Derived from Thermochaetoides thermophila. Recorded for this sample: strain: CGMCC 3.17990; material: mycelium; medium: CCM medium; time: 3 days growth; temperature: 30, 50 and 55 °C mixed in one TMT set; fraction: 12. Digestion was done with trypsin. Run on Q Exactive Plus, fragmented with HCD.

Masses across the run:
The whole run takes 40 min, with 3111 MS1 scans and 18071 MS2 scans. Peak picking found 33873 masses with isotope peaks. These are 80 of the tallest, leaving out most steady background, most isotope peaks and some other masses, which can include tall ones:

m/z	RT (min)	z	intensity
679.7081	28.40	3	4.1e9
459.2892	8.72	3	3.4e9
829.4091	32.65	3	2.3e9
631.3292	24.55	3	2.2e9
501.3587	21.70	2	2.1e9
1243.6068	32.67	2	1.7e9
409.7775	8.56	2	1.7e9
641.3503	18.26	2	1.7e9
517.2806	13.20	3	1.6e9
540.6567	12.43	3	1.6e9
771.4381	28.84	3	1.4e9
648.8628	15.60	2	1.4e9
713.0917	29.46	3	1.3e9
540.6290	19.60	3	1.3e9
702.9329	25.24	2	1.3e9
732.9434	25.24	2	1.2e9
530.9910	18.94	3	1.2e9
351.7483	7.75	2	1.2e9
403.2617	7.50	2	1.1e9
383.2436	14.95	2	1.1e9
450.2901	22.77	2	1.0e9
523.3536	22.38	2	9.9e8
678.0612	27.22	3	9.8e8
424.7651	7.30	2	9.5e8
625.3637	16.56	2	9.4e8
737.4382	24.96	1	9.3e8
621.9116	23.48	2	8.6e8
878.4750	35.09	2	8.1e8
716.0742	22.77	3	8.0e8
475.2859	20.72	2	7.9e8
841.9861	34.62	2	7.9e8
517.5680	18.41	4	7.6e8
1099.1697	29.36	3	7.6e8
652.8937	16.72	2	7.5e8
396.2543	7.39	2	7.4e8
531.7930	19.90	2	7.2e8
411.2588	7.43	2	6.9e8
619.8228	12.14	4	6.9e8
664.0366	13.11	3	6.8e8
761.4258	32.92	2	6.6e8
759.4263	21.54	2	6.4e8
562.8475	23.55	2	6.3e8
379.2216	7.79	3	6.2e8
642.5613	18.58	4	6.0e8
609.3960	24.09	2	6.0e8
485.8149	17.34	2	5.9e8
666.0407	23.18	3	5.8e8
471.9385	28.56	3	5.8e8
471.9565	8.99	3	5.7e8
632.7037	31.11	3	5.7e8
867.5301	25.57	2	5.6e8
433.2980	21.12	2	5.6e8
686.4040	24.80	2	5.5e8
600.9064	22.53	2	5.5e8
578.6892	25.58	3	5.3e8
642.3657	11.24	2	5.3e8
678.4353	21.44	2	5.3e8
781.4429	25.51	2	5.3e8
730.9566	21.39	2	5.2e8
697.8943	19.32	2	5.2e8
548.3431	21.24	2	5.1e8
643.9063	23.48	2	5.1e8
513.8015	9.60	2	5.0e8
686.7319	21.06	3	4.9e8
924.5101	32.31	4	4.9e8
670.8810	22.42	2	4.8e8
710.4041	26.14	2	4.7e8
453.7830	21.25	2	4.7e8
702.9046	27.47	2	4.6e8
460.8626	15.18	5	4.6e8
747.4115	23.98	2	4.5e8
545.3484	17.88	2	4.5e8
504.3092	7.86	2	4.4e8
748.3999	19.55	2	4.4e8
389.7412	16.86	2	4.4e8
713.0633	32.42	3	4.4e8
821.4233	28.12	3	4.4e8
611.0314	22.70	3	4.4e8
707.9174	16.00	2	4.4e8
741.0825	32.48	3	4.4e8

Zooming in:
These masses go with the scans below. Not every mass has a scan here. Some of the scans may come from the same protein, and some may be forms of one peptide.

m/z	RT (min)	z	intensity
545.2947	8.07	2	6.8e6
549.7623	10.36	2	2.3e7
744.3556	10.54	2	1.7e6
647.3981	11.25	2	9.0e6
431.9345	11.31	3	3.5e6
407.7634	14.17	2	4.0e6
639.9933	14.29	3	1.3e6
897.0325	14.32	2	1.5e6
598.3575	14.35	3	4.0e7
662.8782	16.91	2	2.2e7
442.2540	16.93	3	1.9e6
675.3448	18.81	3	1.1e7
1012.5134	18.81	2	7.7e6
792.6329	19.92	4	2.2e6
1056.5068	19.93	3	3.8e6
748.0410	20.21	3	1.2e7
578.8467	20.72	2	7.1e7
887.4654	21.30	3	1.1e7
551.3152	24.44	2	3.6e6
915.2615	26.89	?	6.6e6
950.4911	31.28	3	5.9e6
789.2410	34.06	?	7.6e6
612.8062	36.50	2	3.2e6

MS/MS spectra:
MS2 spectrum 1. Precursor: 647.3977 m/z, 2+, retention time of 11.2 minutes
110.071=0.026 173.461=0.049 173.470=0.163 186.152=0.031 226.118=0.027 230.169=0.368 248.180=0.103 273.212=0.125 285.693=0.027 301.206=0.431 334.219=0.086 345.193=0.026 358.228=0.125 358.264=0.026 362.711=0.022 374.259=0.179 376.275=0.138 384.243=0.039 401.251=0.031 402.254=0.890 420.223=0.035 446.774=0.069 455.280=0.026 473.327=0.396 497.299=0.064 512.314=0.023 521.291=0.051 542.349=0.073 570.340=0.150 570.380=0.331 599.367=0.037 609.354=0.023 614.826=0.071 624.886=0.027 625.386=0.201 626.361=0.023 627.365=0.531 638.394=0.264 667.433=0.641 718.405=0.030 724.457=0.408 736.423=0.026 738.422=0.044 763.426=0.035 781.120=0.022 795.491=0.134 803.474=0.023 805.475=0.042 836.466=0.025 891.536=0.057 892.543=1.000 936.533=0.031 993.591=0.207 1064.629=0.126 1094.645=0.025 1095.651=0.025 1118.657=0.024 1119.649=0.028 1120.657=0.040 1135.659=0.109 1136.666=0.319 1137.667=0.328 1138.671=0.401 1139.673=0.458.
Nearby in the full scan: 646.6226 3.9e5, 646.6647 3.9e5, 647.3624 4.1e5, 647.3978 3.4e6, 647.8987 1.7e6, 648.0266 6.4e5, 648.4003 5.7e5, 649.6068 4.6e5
Leading candidate: [TMT6plex]-ATPAGPPPK[TMT6plex] - confident
Source protein: Oxidoreductase-like protein (CTHT_0050220, G0SBG8, Chaetomium thermophilum)
Peak labels: [(226.118, "int. PAG"), (230.169, "cleaved tag"), (273.212, "a1"), (301.206, "b1"), (334.219, "y4^2"), (358.264, "y1-H2O"), (374.259, "a2"), (376.275, "y1"), (384.243, "b2-H2O"), (402.254, "b2"), (420.223, "int. PAGPP"), (446.774, "y7^2"), (473.327, "y2"), (497.299, "y8^2"), (542.349, "a4"), (570.340, "b4"), (570.380, "y3"), (599.367, "a5"), (609.354, "b5-H2O"), (627.365, "b5"), (638.394, "p-H2O^2"), (667.433, "y4"), (724.457, "y5"), (795.491, "y6"), (892.543, "y7"), (993.591, "y8")]

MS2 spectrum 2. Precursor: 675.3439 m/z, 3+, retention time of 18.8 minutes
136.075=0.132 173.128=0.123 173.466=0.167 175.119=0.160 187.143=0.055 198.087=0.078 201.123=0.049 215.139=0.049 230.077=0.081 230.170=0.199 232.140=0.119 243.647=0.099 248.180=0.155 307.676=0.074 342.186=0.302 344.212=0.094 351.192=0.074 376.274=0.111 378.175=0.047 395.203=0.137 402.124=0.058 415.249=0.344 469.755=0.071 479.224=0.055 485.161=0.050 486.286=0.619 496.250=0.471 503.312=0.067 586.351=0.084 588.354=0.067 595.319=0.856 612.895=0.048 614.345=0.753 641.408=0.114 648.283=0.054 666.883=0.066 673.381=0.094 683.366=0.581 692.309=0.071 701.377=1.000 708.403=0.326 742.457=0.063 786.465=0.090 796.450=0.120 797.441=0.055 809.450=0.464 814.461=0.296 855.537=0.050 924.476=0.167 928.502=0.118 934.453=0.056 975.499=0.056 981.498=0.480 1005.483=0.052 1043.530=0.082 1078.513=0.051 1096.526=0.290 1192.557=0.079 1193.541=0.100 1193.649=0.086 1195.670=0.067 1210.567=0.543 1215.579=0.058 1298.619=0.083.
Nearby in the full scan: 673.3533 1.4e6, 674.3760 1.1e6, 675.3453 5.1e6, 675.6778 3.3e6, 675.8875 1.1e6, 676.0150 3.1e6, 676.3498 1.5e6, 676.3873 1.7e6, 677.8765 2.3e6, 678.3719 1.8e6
Leading candidate: [TMT6plex]-NAAQSINDGDTIVTYGR - confident
Source protein: Translation initiation factor eIF2B subunit delta (CTHT_0028980, G0S811, Chaetomium thermophilum)
Peak labels: [(136.075, "imm Y"), (173.128, "int. SI-CO"), (175.119, "y1"), (187.143, "int. TI-CO"), (201.123, "int. SI"), (215.139, "int. TI"), (230.077, "int. ND"), (230.170, "cleaved tag"), (232.140, "y2"), (344.212, "b1"), (378.175, "y3-NH3"), (395.203, "y3"), (402.124, "int. NDGD"), (415.249, "b2"), (479.224, "y4-NH3"), (486.286, "b3"), (496.250, "y4"), (586.351, "a4"), (595.319, "y5"), (614.345, "b4"), (673.381, "a5"), (683.366, "b5-H2O"), (701.377, "b5"), (708.403, "y6"), (786.465, "a6"), (796.450, "b6-H2O"), (797.441, "b6-NH3"), (809.450, "y7"), (814.461, "b6"), (924.476, "y8"), (928.502, "b7"), (981.498, "y9"), (1043.530, "b8"), (1078.513, "y10-H2O"), (1096.526, "y10"), (1192.557, "y11-H2O"), (1193.541, "y11-NH3"), (1210.567, "y11"), (1215.579, "b10"), (1298.619, "b11-H2O")]

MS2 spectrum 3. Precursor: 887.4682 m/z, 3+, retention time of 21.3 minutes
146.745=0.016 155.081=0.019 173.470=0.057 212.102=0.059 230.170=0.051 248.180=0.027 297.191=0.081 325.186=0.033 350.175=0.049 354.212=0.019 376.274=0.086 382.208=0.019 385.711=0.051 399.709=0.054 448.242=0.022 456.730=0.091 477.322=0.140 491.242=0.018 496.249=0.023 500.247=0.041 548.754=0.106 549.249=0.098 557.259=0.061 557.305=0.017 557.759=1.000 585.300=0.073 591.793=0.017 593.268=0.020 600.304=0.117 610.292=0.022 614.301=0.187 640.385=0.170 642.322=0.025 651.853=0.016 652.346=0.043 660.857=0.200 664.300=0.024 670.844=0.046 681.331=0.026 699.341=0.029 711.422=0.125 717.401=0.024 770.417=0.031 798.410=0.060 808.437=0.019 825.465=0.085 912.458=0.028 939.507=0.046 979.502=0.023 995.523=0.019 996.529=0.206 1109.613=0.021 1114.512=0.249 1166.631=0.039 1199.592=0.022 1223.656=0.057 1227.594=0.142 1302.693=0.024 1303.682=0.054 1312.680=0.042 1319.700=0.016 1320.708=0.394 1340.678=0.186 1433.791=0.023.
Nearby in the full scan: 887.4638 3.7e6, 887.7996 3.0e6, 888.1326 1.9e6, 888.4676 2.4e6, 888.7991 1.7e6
Leading candidate: [TMT6plex]-MSHGGVNSDILPGGIGNNAYTK[TMT6plex] - confident
Source protein: Allergen Asp f 4 (CTHT_0055620, G0SC22, Chaetomium thermophilum)
Peak labels: [(155.081, "int. PG"), (212.102, "int. PGG"), (230.170, "cleaved tag"), (325.186, "int. LPGG"), (350.175, "b5^2"), (376.274, "y1"), (382.208, "int. PGGIG"), (399.709, "b6^2"), (448.242, "b2"), (456.730, "b7^2"), (477.322, "y2"), (491.242, "b8-H2O^2"), (496.249, "int. PGGIGN"), (500.247, "b8^2"), (548.754, "b9-H2O^2"), (549.249, "b9-NH3^2"), (557.305, "a3"), (557.759, "b9^2"), (585.300, "b3"), (614.301, "b10^2"), (640.385, "y3"), (642.322, "b4"), (651.853, "y11-H2O^2"), (652.346, "y11-NH3^2"), (660.857, "y11^2"), (670.844, "b11^2"), (681.331, "b5-H2O"), (699.341, "b5"), (711.422, "y4"), (717.401, "y12^2"), (770.417, "a6"), (798.410, "b6"), (808.437, "y5-NH3"), (825.465, "y5"), (912.458, "b7"), (939.507, "y6"), (979.502, "y7-NH3"), (996.529, "y7"), (1109.613, "y8"), (1114.512, "b9"), (1166.631, "y9"), (1223.656, "y10"), (1227.594, "b10"), (1302.693, "y11-H2O"), (1303.682, "y11-NH3"), (1312.680, "a11"), (1320.708, "y11"), (1340.678, "b11"), (1433.791, "y12")]

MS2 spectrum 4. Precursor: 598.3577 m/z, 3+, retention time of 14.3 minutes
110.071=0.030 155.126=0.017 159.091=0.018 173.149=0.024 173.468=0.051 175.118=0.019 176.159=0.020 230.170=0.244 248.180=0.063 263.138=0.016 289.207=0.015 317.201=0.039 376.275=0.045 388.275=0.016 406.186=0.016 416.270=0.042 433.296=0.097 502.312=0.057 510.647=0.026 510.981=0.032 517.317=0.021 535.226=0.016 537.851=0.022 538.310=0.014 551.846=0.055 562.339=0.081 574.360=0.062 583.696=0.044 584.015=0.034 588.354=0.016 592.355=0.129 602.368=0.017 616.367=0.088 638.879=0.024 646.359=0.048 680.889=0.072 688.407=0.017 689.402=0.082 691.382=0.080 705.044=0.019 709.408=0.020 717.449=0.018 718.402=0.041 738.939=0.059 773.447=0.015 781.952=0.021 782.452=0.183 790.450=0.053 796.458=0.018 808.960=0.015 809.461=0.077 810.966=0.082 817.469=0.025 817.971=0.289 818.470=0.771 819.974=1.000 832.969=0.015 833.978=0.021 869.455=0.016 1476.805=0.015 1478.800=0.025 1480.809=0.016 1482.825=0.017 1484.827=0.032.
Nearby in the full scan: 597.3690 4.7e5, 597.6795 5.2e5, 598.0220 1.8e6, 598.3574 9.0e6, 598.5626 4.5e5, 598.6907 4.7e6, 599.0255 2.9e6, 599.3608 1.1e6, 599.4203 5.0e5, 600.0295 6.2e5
Leading candidate: [TMT6plex]-SVTEK[TMT6plex]VEEGK[TMT6plex] - confident
Source protein: Uncharacterized protein (CTHT_0025970, G0S697, Chaetomium thermophilum)
Peak labels: [(230.170, "cleaved tag"), (289.207, "a1"), (317.201, "b1"), (376.275, "y1"), (388.275, "a2"), (416.270, "b2"), (433.296, "y2"), (502.312, "b5^2"), (517.317, "b3"), (551.846, "b6^2"), (562.339, "y3"), (574.360, "y6^2"), (588.354, "int. TEK[TMT6plex]"), (592.355, "p-H2O^3"), (616.367, "b7^2"), (638.879, "y7^2"), (646.359, "b4"), (680.889, "b8^2"), (689.402, "y8^2"), (691.382, "y4"), (738.939, "y9^2"), (790.450, "y5")]

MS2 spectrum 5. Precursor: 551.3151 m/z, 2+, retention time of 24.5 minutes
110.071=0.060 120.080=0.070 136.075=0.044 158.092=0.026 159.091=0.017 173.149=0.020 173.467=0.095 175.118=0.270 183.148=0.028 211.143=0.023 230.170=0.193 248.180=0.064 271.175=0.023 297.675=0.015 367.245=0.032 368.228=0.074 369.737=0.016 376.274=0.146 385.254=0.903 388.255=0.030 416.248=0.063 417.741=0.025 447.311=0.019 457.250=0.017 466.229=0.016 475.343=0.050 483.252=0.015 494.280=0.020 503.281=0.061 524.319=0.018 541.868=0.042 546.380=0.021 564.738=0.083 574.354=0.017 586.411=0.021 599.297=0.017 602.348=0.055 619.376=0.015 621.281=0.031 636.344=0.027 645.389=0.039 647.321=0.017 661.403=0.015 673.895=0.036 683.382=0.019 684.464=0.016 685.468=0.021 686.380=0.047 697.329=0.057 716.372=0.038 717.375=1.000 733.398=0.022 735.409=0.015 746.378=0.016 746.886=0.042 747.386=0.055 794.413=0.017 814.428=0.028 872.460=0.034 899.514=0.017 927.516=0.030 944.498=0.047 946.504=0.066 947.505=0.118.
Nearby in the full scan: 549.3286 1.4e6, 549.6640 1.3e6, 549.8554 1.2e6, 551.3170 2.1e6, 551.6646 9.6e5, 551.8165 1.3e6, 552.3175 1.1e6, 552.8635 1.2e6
Leading candidate: [TMT6plex]-WSVDPLR - confident
Source protein: Copper transport protein (CTHT_0012870, G0S1A2, Chaetomium thermophilum)
Peak labels: [(158.092, "y1-NH3"), (159.091, "imm W"), (175.118, "y1"), (183.148, "int. PL-CO"), (211.143, "int. PL"), (230.170, "cleaved tag"), (271.175, "y2-NH3"), (367.245, "y3-H2O"), (368.228, "y3-NH3"), (385.254, "y3"), (388.255, "a1"), (416.248, "b1"), (483.252, "y4-NH3"), (503.281, "b2"), (574.354, "a3"), (602.348, "b3"), (686.380, "y6"), (717.375, "b4"), (814.428, "b5"), (899.514, "a6"), (927.516, "b6")]

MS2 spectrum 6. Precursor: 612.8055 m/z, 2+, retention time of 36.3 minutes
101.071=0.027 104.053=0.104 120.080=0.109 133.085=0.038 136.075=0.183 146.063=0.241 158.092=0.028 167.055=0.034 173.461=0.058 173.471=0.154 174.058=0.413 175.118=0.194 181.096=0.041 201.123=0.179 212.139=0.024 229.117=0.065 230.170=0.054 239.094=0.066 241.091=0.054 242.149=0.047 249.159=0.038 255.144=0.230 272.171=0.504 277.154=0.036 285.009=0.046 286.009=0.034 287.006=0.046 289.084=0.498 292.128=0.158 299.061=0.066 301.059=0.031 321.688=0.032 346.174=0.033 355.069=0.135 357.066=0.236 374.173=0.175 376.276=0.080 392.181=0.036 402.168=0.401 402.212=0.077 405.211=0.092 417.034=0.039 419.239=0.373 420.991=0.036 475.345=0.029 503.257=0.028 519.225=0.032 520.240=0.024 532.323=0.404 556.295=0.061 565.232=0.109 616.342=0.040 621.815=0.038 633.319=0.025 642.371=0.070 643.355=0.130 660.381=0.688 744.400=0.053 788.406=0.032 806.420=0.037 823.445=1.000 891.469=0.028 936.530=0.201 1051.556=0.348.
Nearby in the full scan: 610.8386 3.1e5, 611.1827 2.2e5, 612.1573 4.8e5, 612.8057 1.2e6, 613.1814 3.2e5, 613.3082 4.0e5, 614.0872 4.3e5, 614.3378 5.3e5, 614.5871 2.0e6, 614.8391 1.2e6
Leading candidate: [Acetyl]-MDLYQLFPR - confident
Source protein: Copper transport protein (CTHT_0012870, G0S1A2, Chaetomium thermophilum)
Peak labels: [(101.071, "imm Q"), (104.053, "imm M"), (120.080, "imm F"), (136.075, "imm Y"), (146.063, "a1"), (158.092, "y1-NH3"), (174.058, "b1"), (175.118, "y1"), (201.123, "int. DL-CO"), (229.117, "int. DL"), (242.149, "int. QL"), (249.159, "int. LY-CO"), (255.144, "y2-NH3"), (272.171, "y2"), (277.154, "int. LY"), (289.084, "b2"), (292.128, "int. YQ"), (374.173, "a3"), (392.181, "int. DLY"), (402.168, "b3"), (402.212, "y3-NH3"), (405.211, "int. LYQ"), (419.239, "y3"), (520.240, "int. DLYQ"), (532.323, "y4"), (565.232, "b4"), (643.355, "y5-NH3"), (660.381, "y5"), (806.420, "y6-NH3"), (823.445, "y6"), (936.530, "y7"), (1051.556, "y8")]

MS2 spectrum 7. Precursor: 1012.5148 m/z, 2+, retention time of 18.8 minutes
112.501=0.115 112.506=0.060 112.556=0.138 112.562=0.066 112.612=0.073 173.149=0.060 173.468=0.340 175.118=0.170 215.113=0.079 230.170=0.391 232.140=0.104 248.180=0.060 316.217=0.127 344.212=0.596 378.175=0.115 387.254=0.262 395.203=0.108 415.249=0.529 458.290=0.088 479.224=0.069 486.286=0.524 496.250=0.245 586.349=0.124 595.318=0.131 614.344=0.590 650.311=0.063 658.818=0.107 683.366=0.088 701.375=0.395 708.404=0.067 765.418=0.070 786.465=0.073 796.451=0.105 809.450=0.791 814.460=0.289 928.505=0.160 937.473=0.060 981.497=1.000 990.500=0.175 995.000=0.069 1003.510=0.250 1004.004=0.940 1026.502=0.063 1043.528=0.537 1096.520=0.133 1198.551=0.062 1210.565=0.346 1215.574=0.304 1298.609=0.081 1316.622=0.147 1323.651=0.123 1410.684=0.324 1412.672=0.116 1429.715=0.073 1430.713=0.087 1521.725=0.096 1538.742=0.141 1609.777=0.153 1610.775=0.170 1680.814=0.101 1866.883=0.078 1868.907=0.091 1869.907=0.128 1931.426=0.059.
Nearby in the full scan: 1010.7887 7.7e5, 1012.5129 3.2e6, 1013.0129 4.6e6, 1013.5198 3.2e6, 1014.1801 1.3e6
Same neutral mass as scan 2, in a different charge state and at about the same time. The peaks in common include that scan's y3, y4, y5, y6, y7, y9, y10 and y11.
Leading candidate: [TMT6plex]-NAAQSINDGDTIVTYGR - confident
Source protein: Translation initiation factor eIF2B subunit delta (CTHT_0028980, G0S811, Chaetomium thermophilum)
Peak labels: [(175.118, "y1"), (215.113, "y2-NH3"), (230.170, "cleaved tag"), (232.140, "y2"), (316.217, "a1"), (344.212, "b1"), (378.175, "y3-NH3"), (387.254, "a2"), (395.203, "y3"), (415.249, "b2"), (458.290, "a3"), (479.224, "y4-NH3"), (486.286, "b3"), (496.250, "y4"), (586.349, "a4"), (595.318, "y5"), (614.344, "b4"), (683.366, "b5-H2O"), (701.375, "b5"), (708.404, "y6"), (786.465, "a6"), (796.451, "b6-H2O"), (809.450, "y7"), (814.460, "b6"), (928.505, "b7"), (981.497, "y9"), (1003.510, "p-H2O^2"), (1004.004, "p-NH3^2"), (1026.502, "b8-NH3"), (1043.528, "b8"), (1096.520, "y10"), (1198.551, "b10-NH3"), (1210.565, "y11"), (1215.574, "b10"), (1298.609, "b11-H2O"), (1316.622, "b11"), (1323.651, "y12"), (1410.684, "y13"), (1412.672, "b12-NH3"), (1429.715, "b12"), (1430.713, "b12+i"), (1521.725, "y14-NH3"), (1538.742, "y14"), (1609.777, "y15"), (1610.775, "y15+i"), (1680.814, "y16")]

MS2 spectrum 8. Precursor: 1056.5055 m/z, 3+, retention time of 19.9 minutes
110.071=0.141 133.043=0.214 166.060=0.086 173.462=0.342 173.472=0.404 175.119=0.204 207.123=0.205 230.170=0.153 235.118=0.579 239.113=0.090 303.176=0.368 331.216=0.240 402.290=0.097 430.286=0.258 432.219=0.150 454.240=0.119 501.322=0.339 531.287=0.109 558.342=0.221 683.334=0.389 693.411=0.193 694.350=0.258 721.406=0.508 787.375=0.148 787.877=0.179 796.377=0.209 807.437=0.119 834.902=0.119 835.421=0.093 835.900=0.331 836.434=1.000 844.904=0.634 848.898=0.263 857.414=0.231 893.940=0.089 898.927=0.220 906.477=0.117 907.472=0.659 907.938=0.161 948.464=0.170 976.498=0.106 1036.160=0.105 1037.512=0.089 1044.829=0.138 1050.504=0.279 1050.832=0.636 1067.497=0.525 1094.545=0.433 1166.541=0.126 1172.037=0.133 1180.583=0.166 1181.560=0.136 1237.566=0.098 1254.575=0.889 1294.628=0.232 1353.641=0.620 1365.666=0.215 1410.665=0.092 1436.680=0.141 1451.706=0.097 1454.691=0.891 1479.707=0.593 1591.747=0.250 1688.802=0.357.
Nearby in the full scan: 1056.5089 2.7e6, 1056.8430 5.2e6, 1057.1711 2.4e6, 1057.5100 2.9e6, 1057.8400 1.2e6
Leading candidate: [TMT6plex]-TVAGYN[Deamidated]AC[Carbamidomethyl]INANPHTVC[Carbamidomethyl]GETIYVEQR - confident
Source protein: Uncharacterized protein (CTHT_0025970, G0S697, Chaetomium thermophilum)
Peak labels: [(110.071, "imm H"), (133.043, "imm C(cam)"), (175.119, "y1"), (207.123, "int. PH-CO"), (230.170, "cleaved tag"), (235.118, "int. PH"), (239.113, "int. HT"), (303.176, "y2"), (331.216, "b1"), (402.290, "a2"), (430.286, "b2"), (432.219, "y3"), (501.322, "b3"), (531.287, "y4"), (558.342, "b4"), (693.411, "a5"), (694.350, "y5"), (721.406, "b5"), (787.375, "y13-H2O^2"), (787.877, "y13-H2O^2+i"), (796.377, "y13^2"), (807.437, "y6"), (835.900, "y14-H2O^2"), (836.434, "b6"), (844.904, "y14^2"), (848.898, "b14-NH3^2"), (857.414, "b14^2"), (898.927, "b15-H2O^2"), (907.472, "b7"), (907.938, "b15^2"), (948.464, "b16-H2O^2"), (1050.504, "p-H2O^3"), (1050.832, "p-NH3^3"), (1067.497, "b8"), (1094.545, "y9"), (1166.541, "y20^2"), (1172.037, "b20-H2O^2"), (1180.583, "b9"), (1254.575, "y10"), (1294.628, "b10"), (1353.641, "y11"), (1365.666, "b11"), (1436.680, "y12-H2O"), (1451.706, "a12"), (1454.691, "y12"), (1479.707, "b12"), (1591.747, "y13"), (1688.802, "y14")]

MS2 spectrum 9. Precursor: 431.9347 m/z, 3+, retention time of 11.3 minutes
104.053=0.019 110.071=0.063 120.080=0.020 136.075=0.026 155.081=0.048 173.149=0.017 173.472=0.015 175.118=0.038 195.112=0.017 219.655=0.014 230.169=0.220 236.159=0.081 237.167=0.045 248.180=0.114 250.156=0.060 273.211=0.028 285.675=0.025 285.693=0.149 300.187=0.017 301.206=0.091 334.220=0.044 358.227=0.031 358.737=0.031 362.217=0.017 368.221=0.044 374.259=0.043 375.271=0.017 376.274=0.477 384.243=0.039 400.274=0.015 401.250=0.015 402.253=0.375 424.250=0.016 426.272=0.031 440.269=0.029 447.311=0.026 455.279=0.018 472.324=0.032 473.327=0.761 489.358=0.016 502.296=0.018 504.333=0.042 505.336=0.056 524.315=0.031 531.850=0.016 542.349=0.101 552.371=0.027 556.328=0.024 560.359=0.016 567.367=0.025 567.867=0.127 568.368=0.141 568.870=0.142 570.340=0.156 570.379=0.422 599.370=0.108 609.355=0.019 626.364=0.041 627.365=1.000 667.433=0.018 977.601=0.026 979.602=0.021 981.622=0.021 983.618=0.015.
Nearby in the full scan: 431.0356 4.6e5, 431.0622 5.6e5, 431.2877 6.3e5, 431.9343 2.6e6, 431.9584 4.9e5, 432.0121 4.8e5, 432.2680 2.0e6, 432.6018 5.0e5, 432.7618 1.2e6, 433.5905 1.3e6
The same neutral mass as scan 1, in a different charge state and at about the same time. The peaks in common include scan 1's b2, b4, b5, y1, y2, y3, y4 and y4^2.
Leading candidate: [TMT6plex]-ATPAGPPPK[TMT6plex] - confident
Source protein: Oxidoreductase-like protein (CTHT_0050220, G0SBG8, Chaetomium thermophilum)
Peak labels: [(155.081, "int. GP"), (195.112, "int. PP"), (230.169, "cleaved tag"), (237.167, "y2^2"), (273.211, "a1"), (285.693, "y3^2"), (301.206, "b1"), (334.220, "y4^2"), (374.259, "a2"), (376.274, "y1"), (384.243, "b2-H2O"), (402.253, "b2"), (473.327, "y2"), (542.349, "a4"), (552.371, "y3-H2O"), (570.340, "b4"), (570.379, "y3"), (599.370, "a5"), (609.355, "b5-H2O"), (627.365, "b5"), (667.433, "y4")]

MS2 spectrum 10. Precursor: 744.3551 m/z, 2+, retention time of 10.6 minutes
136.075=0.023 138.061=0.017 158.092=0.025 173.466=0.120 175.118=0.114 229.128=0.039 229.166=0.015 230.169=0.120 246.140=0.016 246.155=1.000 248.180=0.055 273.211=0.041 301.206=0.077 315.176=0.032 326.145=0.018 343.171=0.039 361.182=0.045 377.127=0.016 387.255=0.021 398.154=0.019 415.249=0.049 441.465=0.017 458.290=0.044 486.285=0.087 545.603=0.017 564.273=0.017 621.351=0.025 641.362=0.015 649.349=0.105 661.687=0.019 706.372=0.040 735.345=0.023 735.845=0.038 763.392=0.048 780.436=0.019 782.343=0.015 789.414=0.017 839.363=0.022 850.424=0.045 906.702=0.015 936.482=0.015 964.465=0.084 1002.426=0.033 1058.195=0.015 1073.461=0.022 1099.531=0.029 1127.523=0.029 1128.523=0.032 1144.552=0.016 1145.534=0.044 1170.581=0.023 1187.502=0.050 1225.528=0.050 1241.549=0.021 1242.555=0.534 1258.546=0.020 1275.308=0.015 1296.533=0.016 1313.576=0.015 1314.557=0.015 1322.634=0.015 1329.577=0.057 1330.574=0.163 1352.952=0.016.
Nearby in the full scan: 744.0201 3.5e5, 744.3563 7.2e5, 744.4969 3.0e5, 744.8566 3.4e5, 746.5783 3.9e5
Leading candidate: [TMT6plex]-ANAYGGSNYN[Deamidated]AR - confident
Source protein: Uncharacterized protein (CTHT_0025970, G0S697, Chaetomium thermophilum)
Peak labels: [(136.075, "imm Y"), (158.092, "y1-NH3"), (175.118, "y1"), (229.128, "y2-NH3"), (230.169, "cleaved tag"), (246.155, "y2"), (273.211, "a1"), (301.206, "b1"), (343.171, "y3-H2O"), (361.182, "y3"), (387.255, "a2"), (415.249, "b2"), (458.290, "a3"), (486.285, "b3"), (621.351, "a4"), (649.349, "b4"), (706.372, "b5"), (735.345, "p-H2O^2"), (735.845, "p-NH3^2"), (763.392, "b6"), (782.343, "y7"), (839.363, "y8"), (850.424, "b7"), (964.465, "b8"), (1002.426, "y9"), (1073.461, "y10"), (1099.531, "a9"), (1127.523, "b9"), (1128.523, "b9+i"), (1187.502, "y11"), (1225.528, "b10-NH3"), (1242.555, "b10")]

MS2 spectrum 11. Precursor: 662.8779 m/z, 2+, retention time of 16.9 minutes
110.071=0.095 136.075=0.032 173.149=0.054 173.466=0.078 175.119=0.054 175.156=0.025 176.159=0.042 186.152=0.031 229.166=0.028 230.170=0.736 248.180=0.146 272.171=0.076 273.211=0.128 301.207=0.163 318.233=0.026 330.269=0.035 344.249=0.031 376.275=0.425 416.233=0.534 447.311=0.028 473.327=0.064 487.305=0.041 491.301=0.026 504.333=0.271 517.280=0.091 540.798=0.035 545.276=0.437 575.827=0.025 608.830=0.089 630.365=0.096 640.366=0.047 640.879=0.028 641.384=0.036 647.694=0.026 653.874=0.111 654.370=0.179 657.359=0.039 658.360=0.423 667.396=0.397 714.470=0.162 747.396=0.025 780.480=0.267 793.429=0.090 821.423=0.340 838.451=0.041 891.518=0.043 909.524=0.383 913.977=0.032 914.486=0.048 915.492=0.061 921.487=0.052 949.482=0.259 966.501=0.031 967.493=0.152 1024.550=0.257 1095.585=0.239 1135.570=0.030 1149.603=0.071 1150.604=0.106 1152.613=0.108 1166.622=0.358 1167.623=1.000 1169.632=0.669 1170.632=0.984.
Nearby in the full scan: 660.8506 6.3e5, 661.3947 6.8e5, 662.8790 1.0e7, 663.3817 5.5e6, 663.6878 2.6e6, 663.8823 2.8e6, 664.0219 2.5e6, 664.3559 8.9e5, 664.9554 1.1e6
Leading candidate: [TMT6plex]-ADELYQK[TMT6plex] - confident
Source protein: Autophagy-related protein 6 (CTHT_0054680, G0SBT1, Chaetomium thermophilum)
Peak labels: [(136.075, "imm Y"), (230.170, "cleaved tag"), (273.211, "a1"), (301.207, "b1"), (376.275, "y1"), (416.233, "b2"), (487.305, "y2-NH3"), (504.333, "y2"), (517.280, "a3"), (545.276, "b3"), (630.365, "a4"), (653.874, "p-H2O^2"), (654.370, "p-NH3^2"), (658.360, "b4"), (667.396, "y3"), (780.480, "y4"), (793.429, "a5"), (821.423, "b5"), (891.518, "y5-H2O"), (909.524, "y5"), (921.487, "a6"), (949.482, "b6"), (1024.550, "y6")]

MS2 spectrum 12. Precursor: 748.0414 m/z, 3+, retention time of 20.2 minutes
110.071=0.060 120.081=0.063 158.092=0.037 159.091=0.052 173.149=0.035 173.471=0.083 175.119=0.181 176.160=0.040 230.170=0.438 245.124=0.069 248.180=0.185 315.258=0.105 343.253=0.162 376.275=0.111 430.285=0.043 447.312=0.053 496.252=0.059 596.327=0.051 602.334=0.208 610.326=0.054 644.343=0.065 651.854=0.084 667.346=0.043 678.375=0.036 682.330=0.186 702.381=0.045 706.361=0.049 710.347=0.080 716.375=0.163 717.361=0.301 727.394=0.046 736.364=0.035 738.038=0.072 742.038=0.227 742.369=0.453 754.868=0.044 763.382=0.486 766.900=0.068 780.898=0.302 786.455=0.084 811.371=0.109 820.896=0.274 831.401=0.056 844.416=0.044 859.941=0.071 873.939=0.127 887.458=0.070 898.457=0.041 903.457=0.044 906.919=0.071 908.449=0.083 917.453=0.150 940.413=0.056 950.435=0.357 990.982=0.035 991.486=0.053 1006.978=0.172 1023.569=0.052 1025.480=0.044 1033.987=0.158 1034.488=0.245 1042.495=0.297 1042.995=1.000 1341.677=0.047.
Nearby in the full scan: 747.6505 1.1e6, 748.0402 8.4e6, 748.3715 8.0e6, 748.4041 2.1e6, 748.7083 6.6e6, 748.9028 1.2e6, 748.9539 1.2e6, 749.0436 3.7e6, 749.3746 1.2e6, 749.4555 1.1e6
Leading candidate: [TMT6plex]-ISGDDNNK[TMT6plex]EEWSFSR - confident
Source protein: Pyridoxamine 5'-phosphate oxidase Alr4036 family FMN-binding domain-containing protein (CTHT_0030110, G0S3P3, Chaetomium thermophilum)
Peak labels: [(120.081, "imm F"), (158.092, "y1-NH3"), (159.091, "imm W"), (175.119, "y1"), (230.170, "cleaved tag"), (245.124, "y2-NH3"), (315.258, "a1"), (343.253, "b1"), (430.285, "b2"), (496.252, "y4"), (602.334, "b4"), (651.854, "b8^2"), (682.330, "y5"), (706.361, "y9^2"), (716.375, "b9^2"), (717.361, "b5"), (742.038, "p-H2O^3"), (742.369, "p-NH3^3"), (754.868, "y10-NH3^2"), (763.382, "y10^2"), (780.898, "b10^2"), (811.371, "y6"), (820.896, "y11^2"), (831.401, "b6"), (873.939, "b11^2"), (906.919, "y13^2"), (908.449, "b12-H2O^2"), (917.453, "b12^2"), (940.413, "y7"), (950.435, "y14^2"), (990.982, "b13^2"), (991.486, "b13^2+i")]

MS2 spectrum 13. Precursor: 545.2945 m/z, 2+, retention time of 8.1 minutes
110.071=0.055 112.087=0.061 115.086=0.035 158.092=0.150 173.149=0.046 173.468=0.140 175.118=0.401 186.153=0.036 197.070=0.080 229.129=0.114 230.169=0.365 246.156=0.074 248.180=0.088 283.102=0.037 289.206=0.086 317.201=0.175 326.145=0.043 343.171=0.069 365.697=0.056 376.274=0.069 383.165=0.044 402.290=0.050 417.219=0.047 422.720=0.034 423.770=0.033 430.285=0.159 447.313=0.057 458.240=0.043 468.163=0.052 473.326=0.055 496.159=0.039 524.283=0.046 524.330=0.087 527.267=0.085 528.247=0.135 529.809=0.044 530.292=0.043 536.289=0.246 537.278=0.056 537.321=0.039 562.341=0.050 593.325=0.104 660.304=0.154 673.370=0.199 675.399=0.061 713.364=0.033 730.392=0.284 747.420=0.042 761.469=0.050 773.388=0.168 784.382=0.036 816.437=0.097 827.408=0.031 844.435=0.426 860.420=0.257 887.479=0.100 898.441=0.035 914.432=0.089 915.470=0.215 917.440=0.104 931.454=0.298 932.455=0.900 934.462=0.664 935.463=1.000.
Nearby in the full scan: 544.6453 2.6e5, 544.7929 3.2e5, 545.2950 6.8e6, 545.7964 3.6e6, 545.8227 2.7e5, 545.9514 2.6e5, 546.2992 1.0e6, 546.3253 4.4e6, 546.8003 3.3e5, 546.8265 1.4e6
Leading candidate: [TMT6plex]-SLDQGNAR - confident
Source protein: Replication factor C subunit 2 (CTHT_0009490, G0S0C1, Chaetomium thermophilum)
Peak labels: [(112.087, "imm R-NH3"), (158.092, "y1-NH3"), (175.118, "y1"), (229.129, "y2-NH3"), (230.169, "cleaved tag"), (246.156, "y2"), (289.206, "a1"), (317.201, "b1"), (343.171, "y3-NH3"), (402.290, "a2"), (417.219, "y4"), (430.285, "b2"), (528.247, "y5-NH3"), (536.289, "p-H2O^2"), (660.304, "y6"), (673.370, "b4"), (713.364, "b5-NH3"), (730.392, "b5"), (773.388, "y7"), (816.437, "a6"), (827.408, "b6-NH3"), (844.435, "b6"), (887.479, "a7"), (898.441, "b7-NH3"), (915.470, "b7")]

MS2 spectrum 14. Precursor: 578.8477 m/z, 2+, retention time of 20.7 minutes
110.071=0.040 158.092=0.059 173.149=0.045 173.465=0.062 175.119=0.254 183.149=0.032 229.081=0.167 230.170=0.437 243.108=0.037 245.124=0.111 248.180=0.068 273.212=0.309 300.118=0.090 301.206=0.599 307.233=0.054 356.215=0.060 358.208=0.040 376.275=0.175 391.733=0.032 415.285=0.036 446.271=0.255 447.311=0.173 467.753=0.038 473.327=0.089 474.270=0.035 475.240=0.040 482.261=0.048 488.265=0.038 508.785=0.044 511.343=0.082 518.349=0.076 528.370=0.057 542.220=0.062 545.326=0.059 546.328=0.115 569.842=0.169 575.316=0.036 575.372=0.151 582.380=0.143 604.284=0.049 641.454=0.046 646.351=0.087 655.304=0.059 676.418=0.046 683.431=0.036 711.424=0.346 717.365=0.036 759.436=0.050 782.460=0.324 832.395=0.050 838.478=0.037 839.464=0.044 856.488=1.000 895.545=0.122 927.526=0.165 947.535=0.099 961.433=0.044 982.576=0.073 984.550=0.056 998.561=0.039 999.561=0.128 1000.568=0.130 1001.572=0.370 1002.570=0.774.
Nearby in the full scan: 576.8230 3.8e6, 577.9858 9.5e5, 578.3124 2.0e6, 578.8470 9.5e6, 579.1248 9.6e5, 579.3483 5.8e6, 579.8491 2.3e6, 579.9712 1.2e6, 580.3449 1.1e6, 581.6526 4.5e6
Leading candidate: [TMT6plex]-APLAEALSR - confident
Source protein: Copper transport protein (CTHT_0012870, G0S1A2, Chaetomium thermophilum)
Peak labels: [(158.092, "y1-NH3"), (175.119, "y1"), (230.170, "cleaved tag"), (245.124, "y2-NH3"), (273.212, "a1"), (301.206, "b1"), (358.208, "y3-NH3"), (446.271, "y4"), (482.261, "int. PLAEA"), (511.343, "b3"), (569.842, "p-H2O^2"), (575.316, "y5"), (582.380, "b4"), (646.351, "y6"), (683.431, "a5"), (711.424, "b5"), (759.436, "y7"), (782.460, "b6"), (838.478, "y8-H2O"), (839.464, "y8-NH3"), (856.488, "y8"), (895.545, "b7"), (982.576, "b8")]

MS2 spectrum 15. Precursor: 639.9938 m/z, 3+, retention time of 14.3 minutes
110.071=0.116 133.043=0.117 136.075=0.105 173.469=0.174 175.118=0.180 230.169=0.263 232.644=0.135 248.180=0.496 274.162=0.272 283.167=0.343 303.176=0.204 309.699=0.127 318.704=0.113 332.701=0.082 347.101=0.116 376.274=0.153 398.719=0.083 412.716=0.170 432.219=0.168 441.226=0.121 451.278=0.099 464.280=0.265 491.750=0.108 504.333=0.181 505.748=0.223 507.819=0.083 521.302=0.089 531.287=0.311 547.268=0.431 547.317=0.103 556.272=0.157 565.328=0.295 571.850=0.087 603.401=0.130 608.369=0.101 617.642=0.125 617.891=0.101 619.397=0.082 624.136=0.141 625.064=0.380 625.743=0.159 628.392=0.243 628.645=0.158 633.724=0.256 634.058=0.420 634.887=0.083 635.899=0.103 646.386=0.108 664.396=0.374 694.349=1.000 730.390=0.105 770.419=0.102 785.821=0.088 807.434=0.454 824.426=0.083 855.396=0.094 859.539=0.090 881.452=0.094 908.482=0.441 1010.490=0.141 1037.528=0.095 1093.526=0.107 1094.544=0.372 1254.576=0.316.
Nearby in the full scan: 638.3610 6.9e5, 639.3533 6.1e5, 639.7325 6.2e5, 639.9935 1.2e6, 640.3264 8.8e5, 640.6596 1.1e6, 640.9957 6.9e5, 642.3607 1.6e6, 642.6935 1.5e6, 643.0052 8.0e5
Relative to scan 8, the neutral mass is about 1249.54 Da lighter. The peaks in common include that scan's y1, y2, y3, y4, y5, y6, y9 and y10. Shifted by that mass, divided by the ion's charge: scan 8's b14^2 to 232.644 (b2^2 here), b15^2 to 283.167 (b3^2 here).
Leading candidate: [TMT6plex]-PHTVC[Carbamidomethyl]GETIYVEQR - confident
Source protein: Uncharacterized protein (CTHT_0025970, G0S697, Chaetomium thermophilum)
Peak labels: [(110.071, "imm H"), (133.043, "imm C(cam)"), (136.075, "imm Y"), (175.118, "y1"), (230.169, "cleaved tag"), (232.644, "b2^2"), (274.162, "b3-H2O^2"), (283.167, "b3^2"), (303.176, "y2"), (332.701, "b4^2"), (347.101, "int. C[Carbamidomethyl]GE"), (412.716, "b5^2"), (432.219, "y3"), (441.226, "b6^2"), (464.280, "b2"), (505.748, "b7^2"), (531.287, "y4"), (547.268, "b8-H2O^2"), (547.317, "b3-H2O"), (556.272, "b8^2"), (565.328, "b3"), (646.386, "b4-H2O"), (664.396, "b4"), (694.349, "y5"), (807.434, "y6"), (824.426, "b5"), (881.452, "b6"), (908.482, "y7"), (1010.490, "b7"), (1037.528, "y8"), (1093.526, "b8-H2O"), (1094.544, "y9"), (1254.576, "y10")]

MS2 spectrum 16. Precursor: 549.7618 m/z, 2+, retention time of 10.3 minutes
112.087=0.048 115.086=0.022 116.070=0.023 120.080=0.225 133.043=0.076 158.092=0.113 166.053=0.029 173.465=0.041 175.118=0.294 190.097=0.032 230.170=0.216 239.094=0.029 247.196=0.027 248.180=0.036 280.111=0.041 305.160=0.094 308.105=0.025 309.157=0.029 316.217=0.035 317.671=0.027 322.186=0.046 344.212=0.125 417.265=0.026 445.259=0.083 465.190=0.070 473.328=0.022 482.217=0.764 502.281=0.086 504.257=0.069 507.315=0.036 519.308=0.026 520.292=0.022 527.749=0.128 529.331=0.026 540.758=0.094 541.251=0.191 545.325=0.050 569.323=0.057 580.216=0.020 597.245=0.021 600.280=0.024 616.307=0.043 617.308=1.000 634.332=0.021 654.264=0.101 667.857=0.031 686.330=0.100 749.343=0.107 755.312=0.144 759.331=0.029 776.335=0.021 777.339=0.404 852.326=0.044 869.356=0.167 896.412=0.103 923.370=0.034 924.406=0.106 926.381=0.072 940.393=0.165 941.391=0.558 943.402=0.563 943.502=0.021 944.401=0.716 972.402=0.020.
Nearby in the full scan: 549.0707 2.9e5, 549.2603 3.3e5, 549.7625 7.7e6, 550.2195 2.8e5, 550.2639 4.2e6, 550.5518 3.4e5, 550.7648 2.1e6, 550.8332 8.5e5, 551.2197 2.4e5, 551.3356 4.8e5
Leading candidate: [TMT6plex]-NTGDC[Carbamidomethyl]FR - confident
Source protein: Translation initiation factor eIF2B subunit delta (CTHT_0028980, G0S811, Chaetomium thermophilum)
Peak labels: [(112.087, "imm R-NH3"), (120.080, "imm F"), (133.043, "imm C(cam)"), (158.092, "y1-NH3"), (175.118, "y1"), (230.170, "cleaved tag"), (280.111, "int. C[Carbamidomethyl]F-CO"), (305.160, "y2-NH3"), (308.105, "int. C[Carbamidomethyl]F"), (316.217, "a1"), (322.186, "y2"), (344.212, "b1"), (417.265, "a2"), (445.259, "b2"), (465.190, "y3-NH3"), (482.217, "y3"), (502.281, "b3"), (540.758, "p-H2O^2"), (541.251, "p-NH3^2"), (580.216, "y4-NH3"), (597.245, "y4"), (600.280, "b4-NH3"), (617.308, "b4"), (654.264, "y5"), (749.343, "a5"), (755.312, "y6"), (759.331, "b5-H2O"), (777.339, "b5"), (896.412, "a6"), (924.406, "b6")]

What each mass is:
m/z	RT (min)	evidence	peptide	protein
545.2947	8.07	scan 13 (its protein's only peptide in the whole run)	[TMT6plex]-SLDQGNAR	Replication factor C subunit 2 (G0S0C1) (rests on one peptide)
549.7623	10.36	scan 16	[TMT6plex]-NTGDC[Carbamidomethyl]FR	Translation initiation factor eIF2B subunit delta (G0S811)
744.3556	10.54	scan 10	[TMT6plex]-ANAYGGSNYN[Deamidated]AR	Uncharacterized protein (G0S697)
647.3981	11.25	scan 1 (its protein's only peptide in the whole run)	[TMT6plex]-ATPAGPPPK[TMT6plex]	Oxidoreductase-like protein (G0SBG8) (rests on one peptide)
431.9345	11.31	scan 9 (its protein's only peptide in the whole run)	[TMT6plex]-ATPAGPPPK[TMT6plex]	Oxidoreductase-like protein (G0SBG8) (rests on one peptide)
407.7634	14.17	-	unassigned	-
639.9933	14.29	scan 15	[TMT6plex]-PHTVC[Carbamidomethyl]GETIYVEQR	Uncharacterized protein (G0S697)
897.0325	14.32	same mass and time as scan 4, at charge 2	[TMT6plex]-SVTEK[TMT6plex]VEEGK[TMT6plex]	Uncharacterized protein (G0S697)
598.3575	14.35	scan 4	[TMT6plex]-SVTEK[TMT6plex]VEEGK[TMT6plex]	Uncharacterized protein (G0S697)
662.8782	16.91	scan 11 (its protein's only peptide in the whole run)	[TMT6plex]-ADELYQK[TMT6plex]	Autophagy-related protein 6 (G0SBT1) (rests on one peptide)
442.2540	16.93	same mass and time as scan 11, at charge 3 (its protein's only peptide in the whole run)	[TMT6plex]-ADELYQK[TMT6plex]	Autophagy-related protein 6 (G0SBT1) (rests on one peptide)
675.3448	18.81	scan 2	[TMT6plex]-NAAQSINDGDTIVTYGR	Translation initiation factor eIF2B subunit delta (G0S811)
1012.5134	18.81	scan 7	[TMT6plex]-NAAQSINDGDTIVTYGR	Translation initiation factor eIF2B subunit delta (G0S811)
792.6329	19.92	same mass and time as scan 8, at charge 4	[TMT6plex]-TVAGYN[Deamidated]AC[Carbamidomethyl]INANPHTVC[Carbamidomethyl]GETIYVEQR	Uncharacterized protein (G0S697)
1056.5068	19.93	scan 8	[TMT6plex]-TVAGYN[Deamidated]AC[Carbamidomethyl]INANPHTVC[Carbamidomethyl]GETIYVEQR	Uncharacterized protein (G0S697)
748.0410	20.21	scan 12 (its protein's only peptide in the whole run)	[TMT6plex]-ISGDDNNK[TMT6plex]EEWSFSR	Pyridoxamine 5'-phosphate oxidase Alr4036 family FMN-binding domain-containing protein (G0S3P3) (rests on one peptide)
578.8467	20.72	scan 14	[TMT6plex]-APLAEALSR	Copper transport protein (G0S1A2)
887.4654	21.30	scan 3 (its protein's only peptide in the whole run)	[TMT6plex]-MSHGGVNSDILPGGIGNNAYTK[TMT6plex]	Allergen Asp f 4 (G0SC22) (rests on one peptide)
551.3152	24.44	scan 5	[TMT6plex]-WSVDPLR	Copper transport protein (G0S1A2)
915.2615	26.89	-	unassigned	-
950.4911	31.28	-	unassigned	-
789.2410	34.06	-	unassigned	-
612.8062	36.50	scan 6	[Acetyl]-MDLYQLFPR	Copper transport protein (G0S1A2)

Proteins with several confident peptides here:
- Scans 2, 7 and 16: 2 peptides of Translation initiation factor eIF2B subunit delta (CTHT_0028980, G0S811, Chaetomium thermophilum). These scans cover residues 275-291 and 417-423 of its 466 residues.
- Scans 4, 8, 10 and 15: 4 peptides of Uncharacterized protein (CTHT_0025970, G0S697, Chaetomium thermophilum). These scans cover residues 406-415, 444-469 and 473-484 of its 530 residues.
- Scans 5, 6 and 14: 3 peptides of Copper transport protein (CTHT_0012870, G0S1A2, Chaetomium thermophilum). These scans cover residues 1-9, 111-119 and 155-161 of its 175 residues.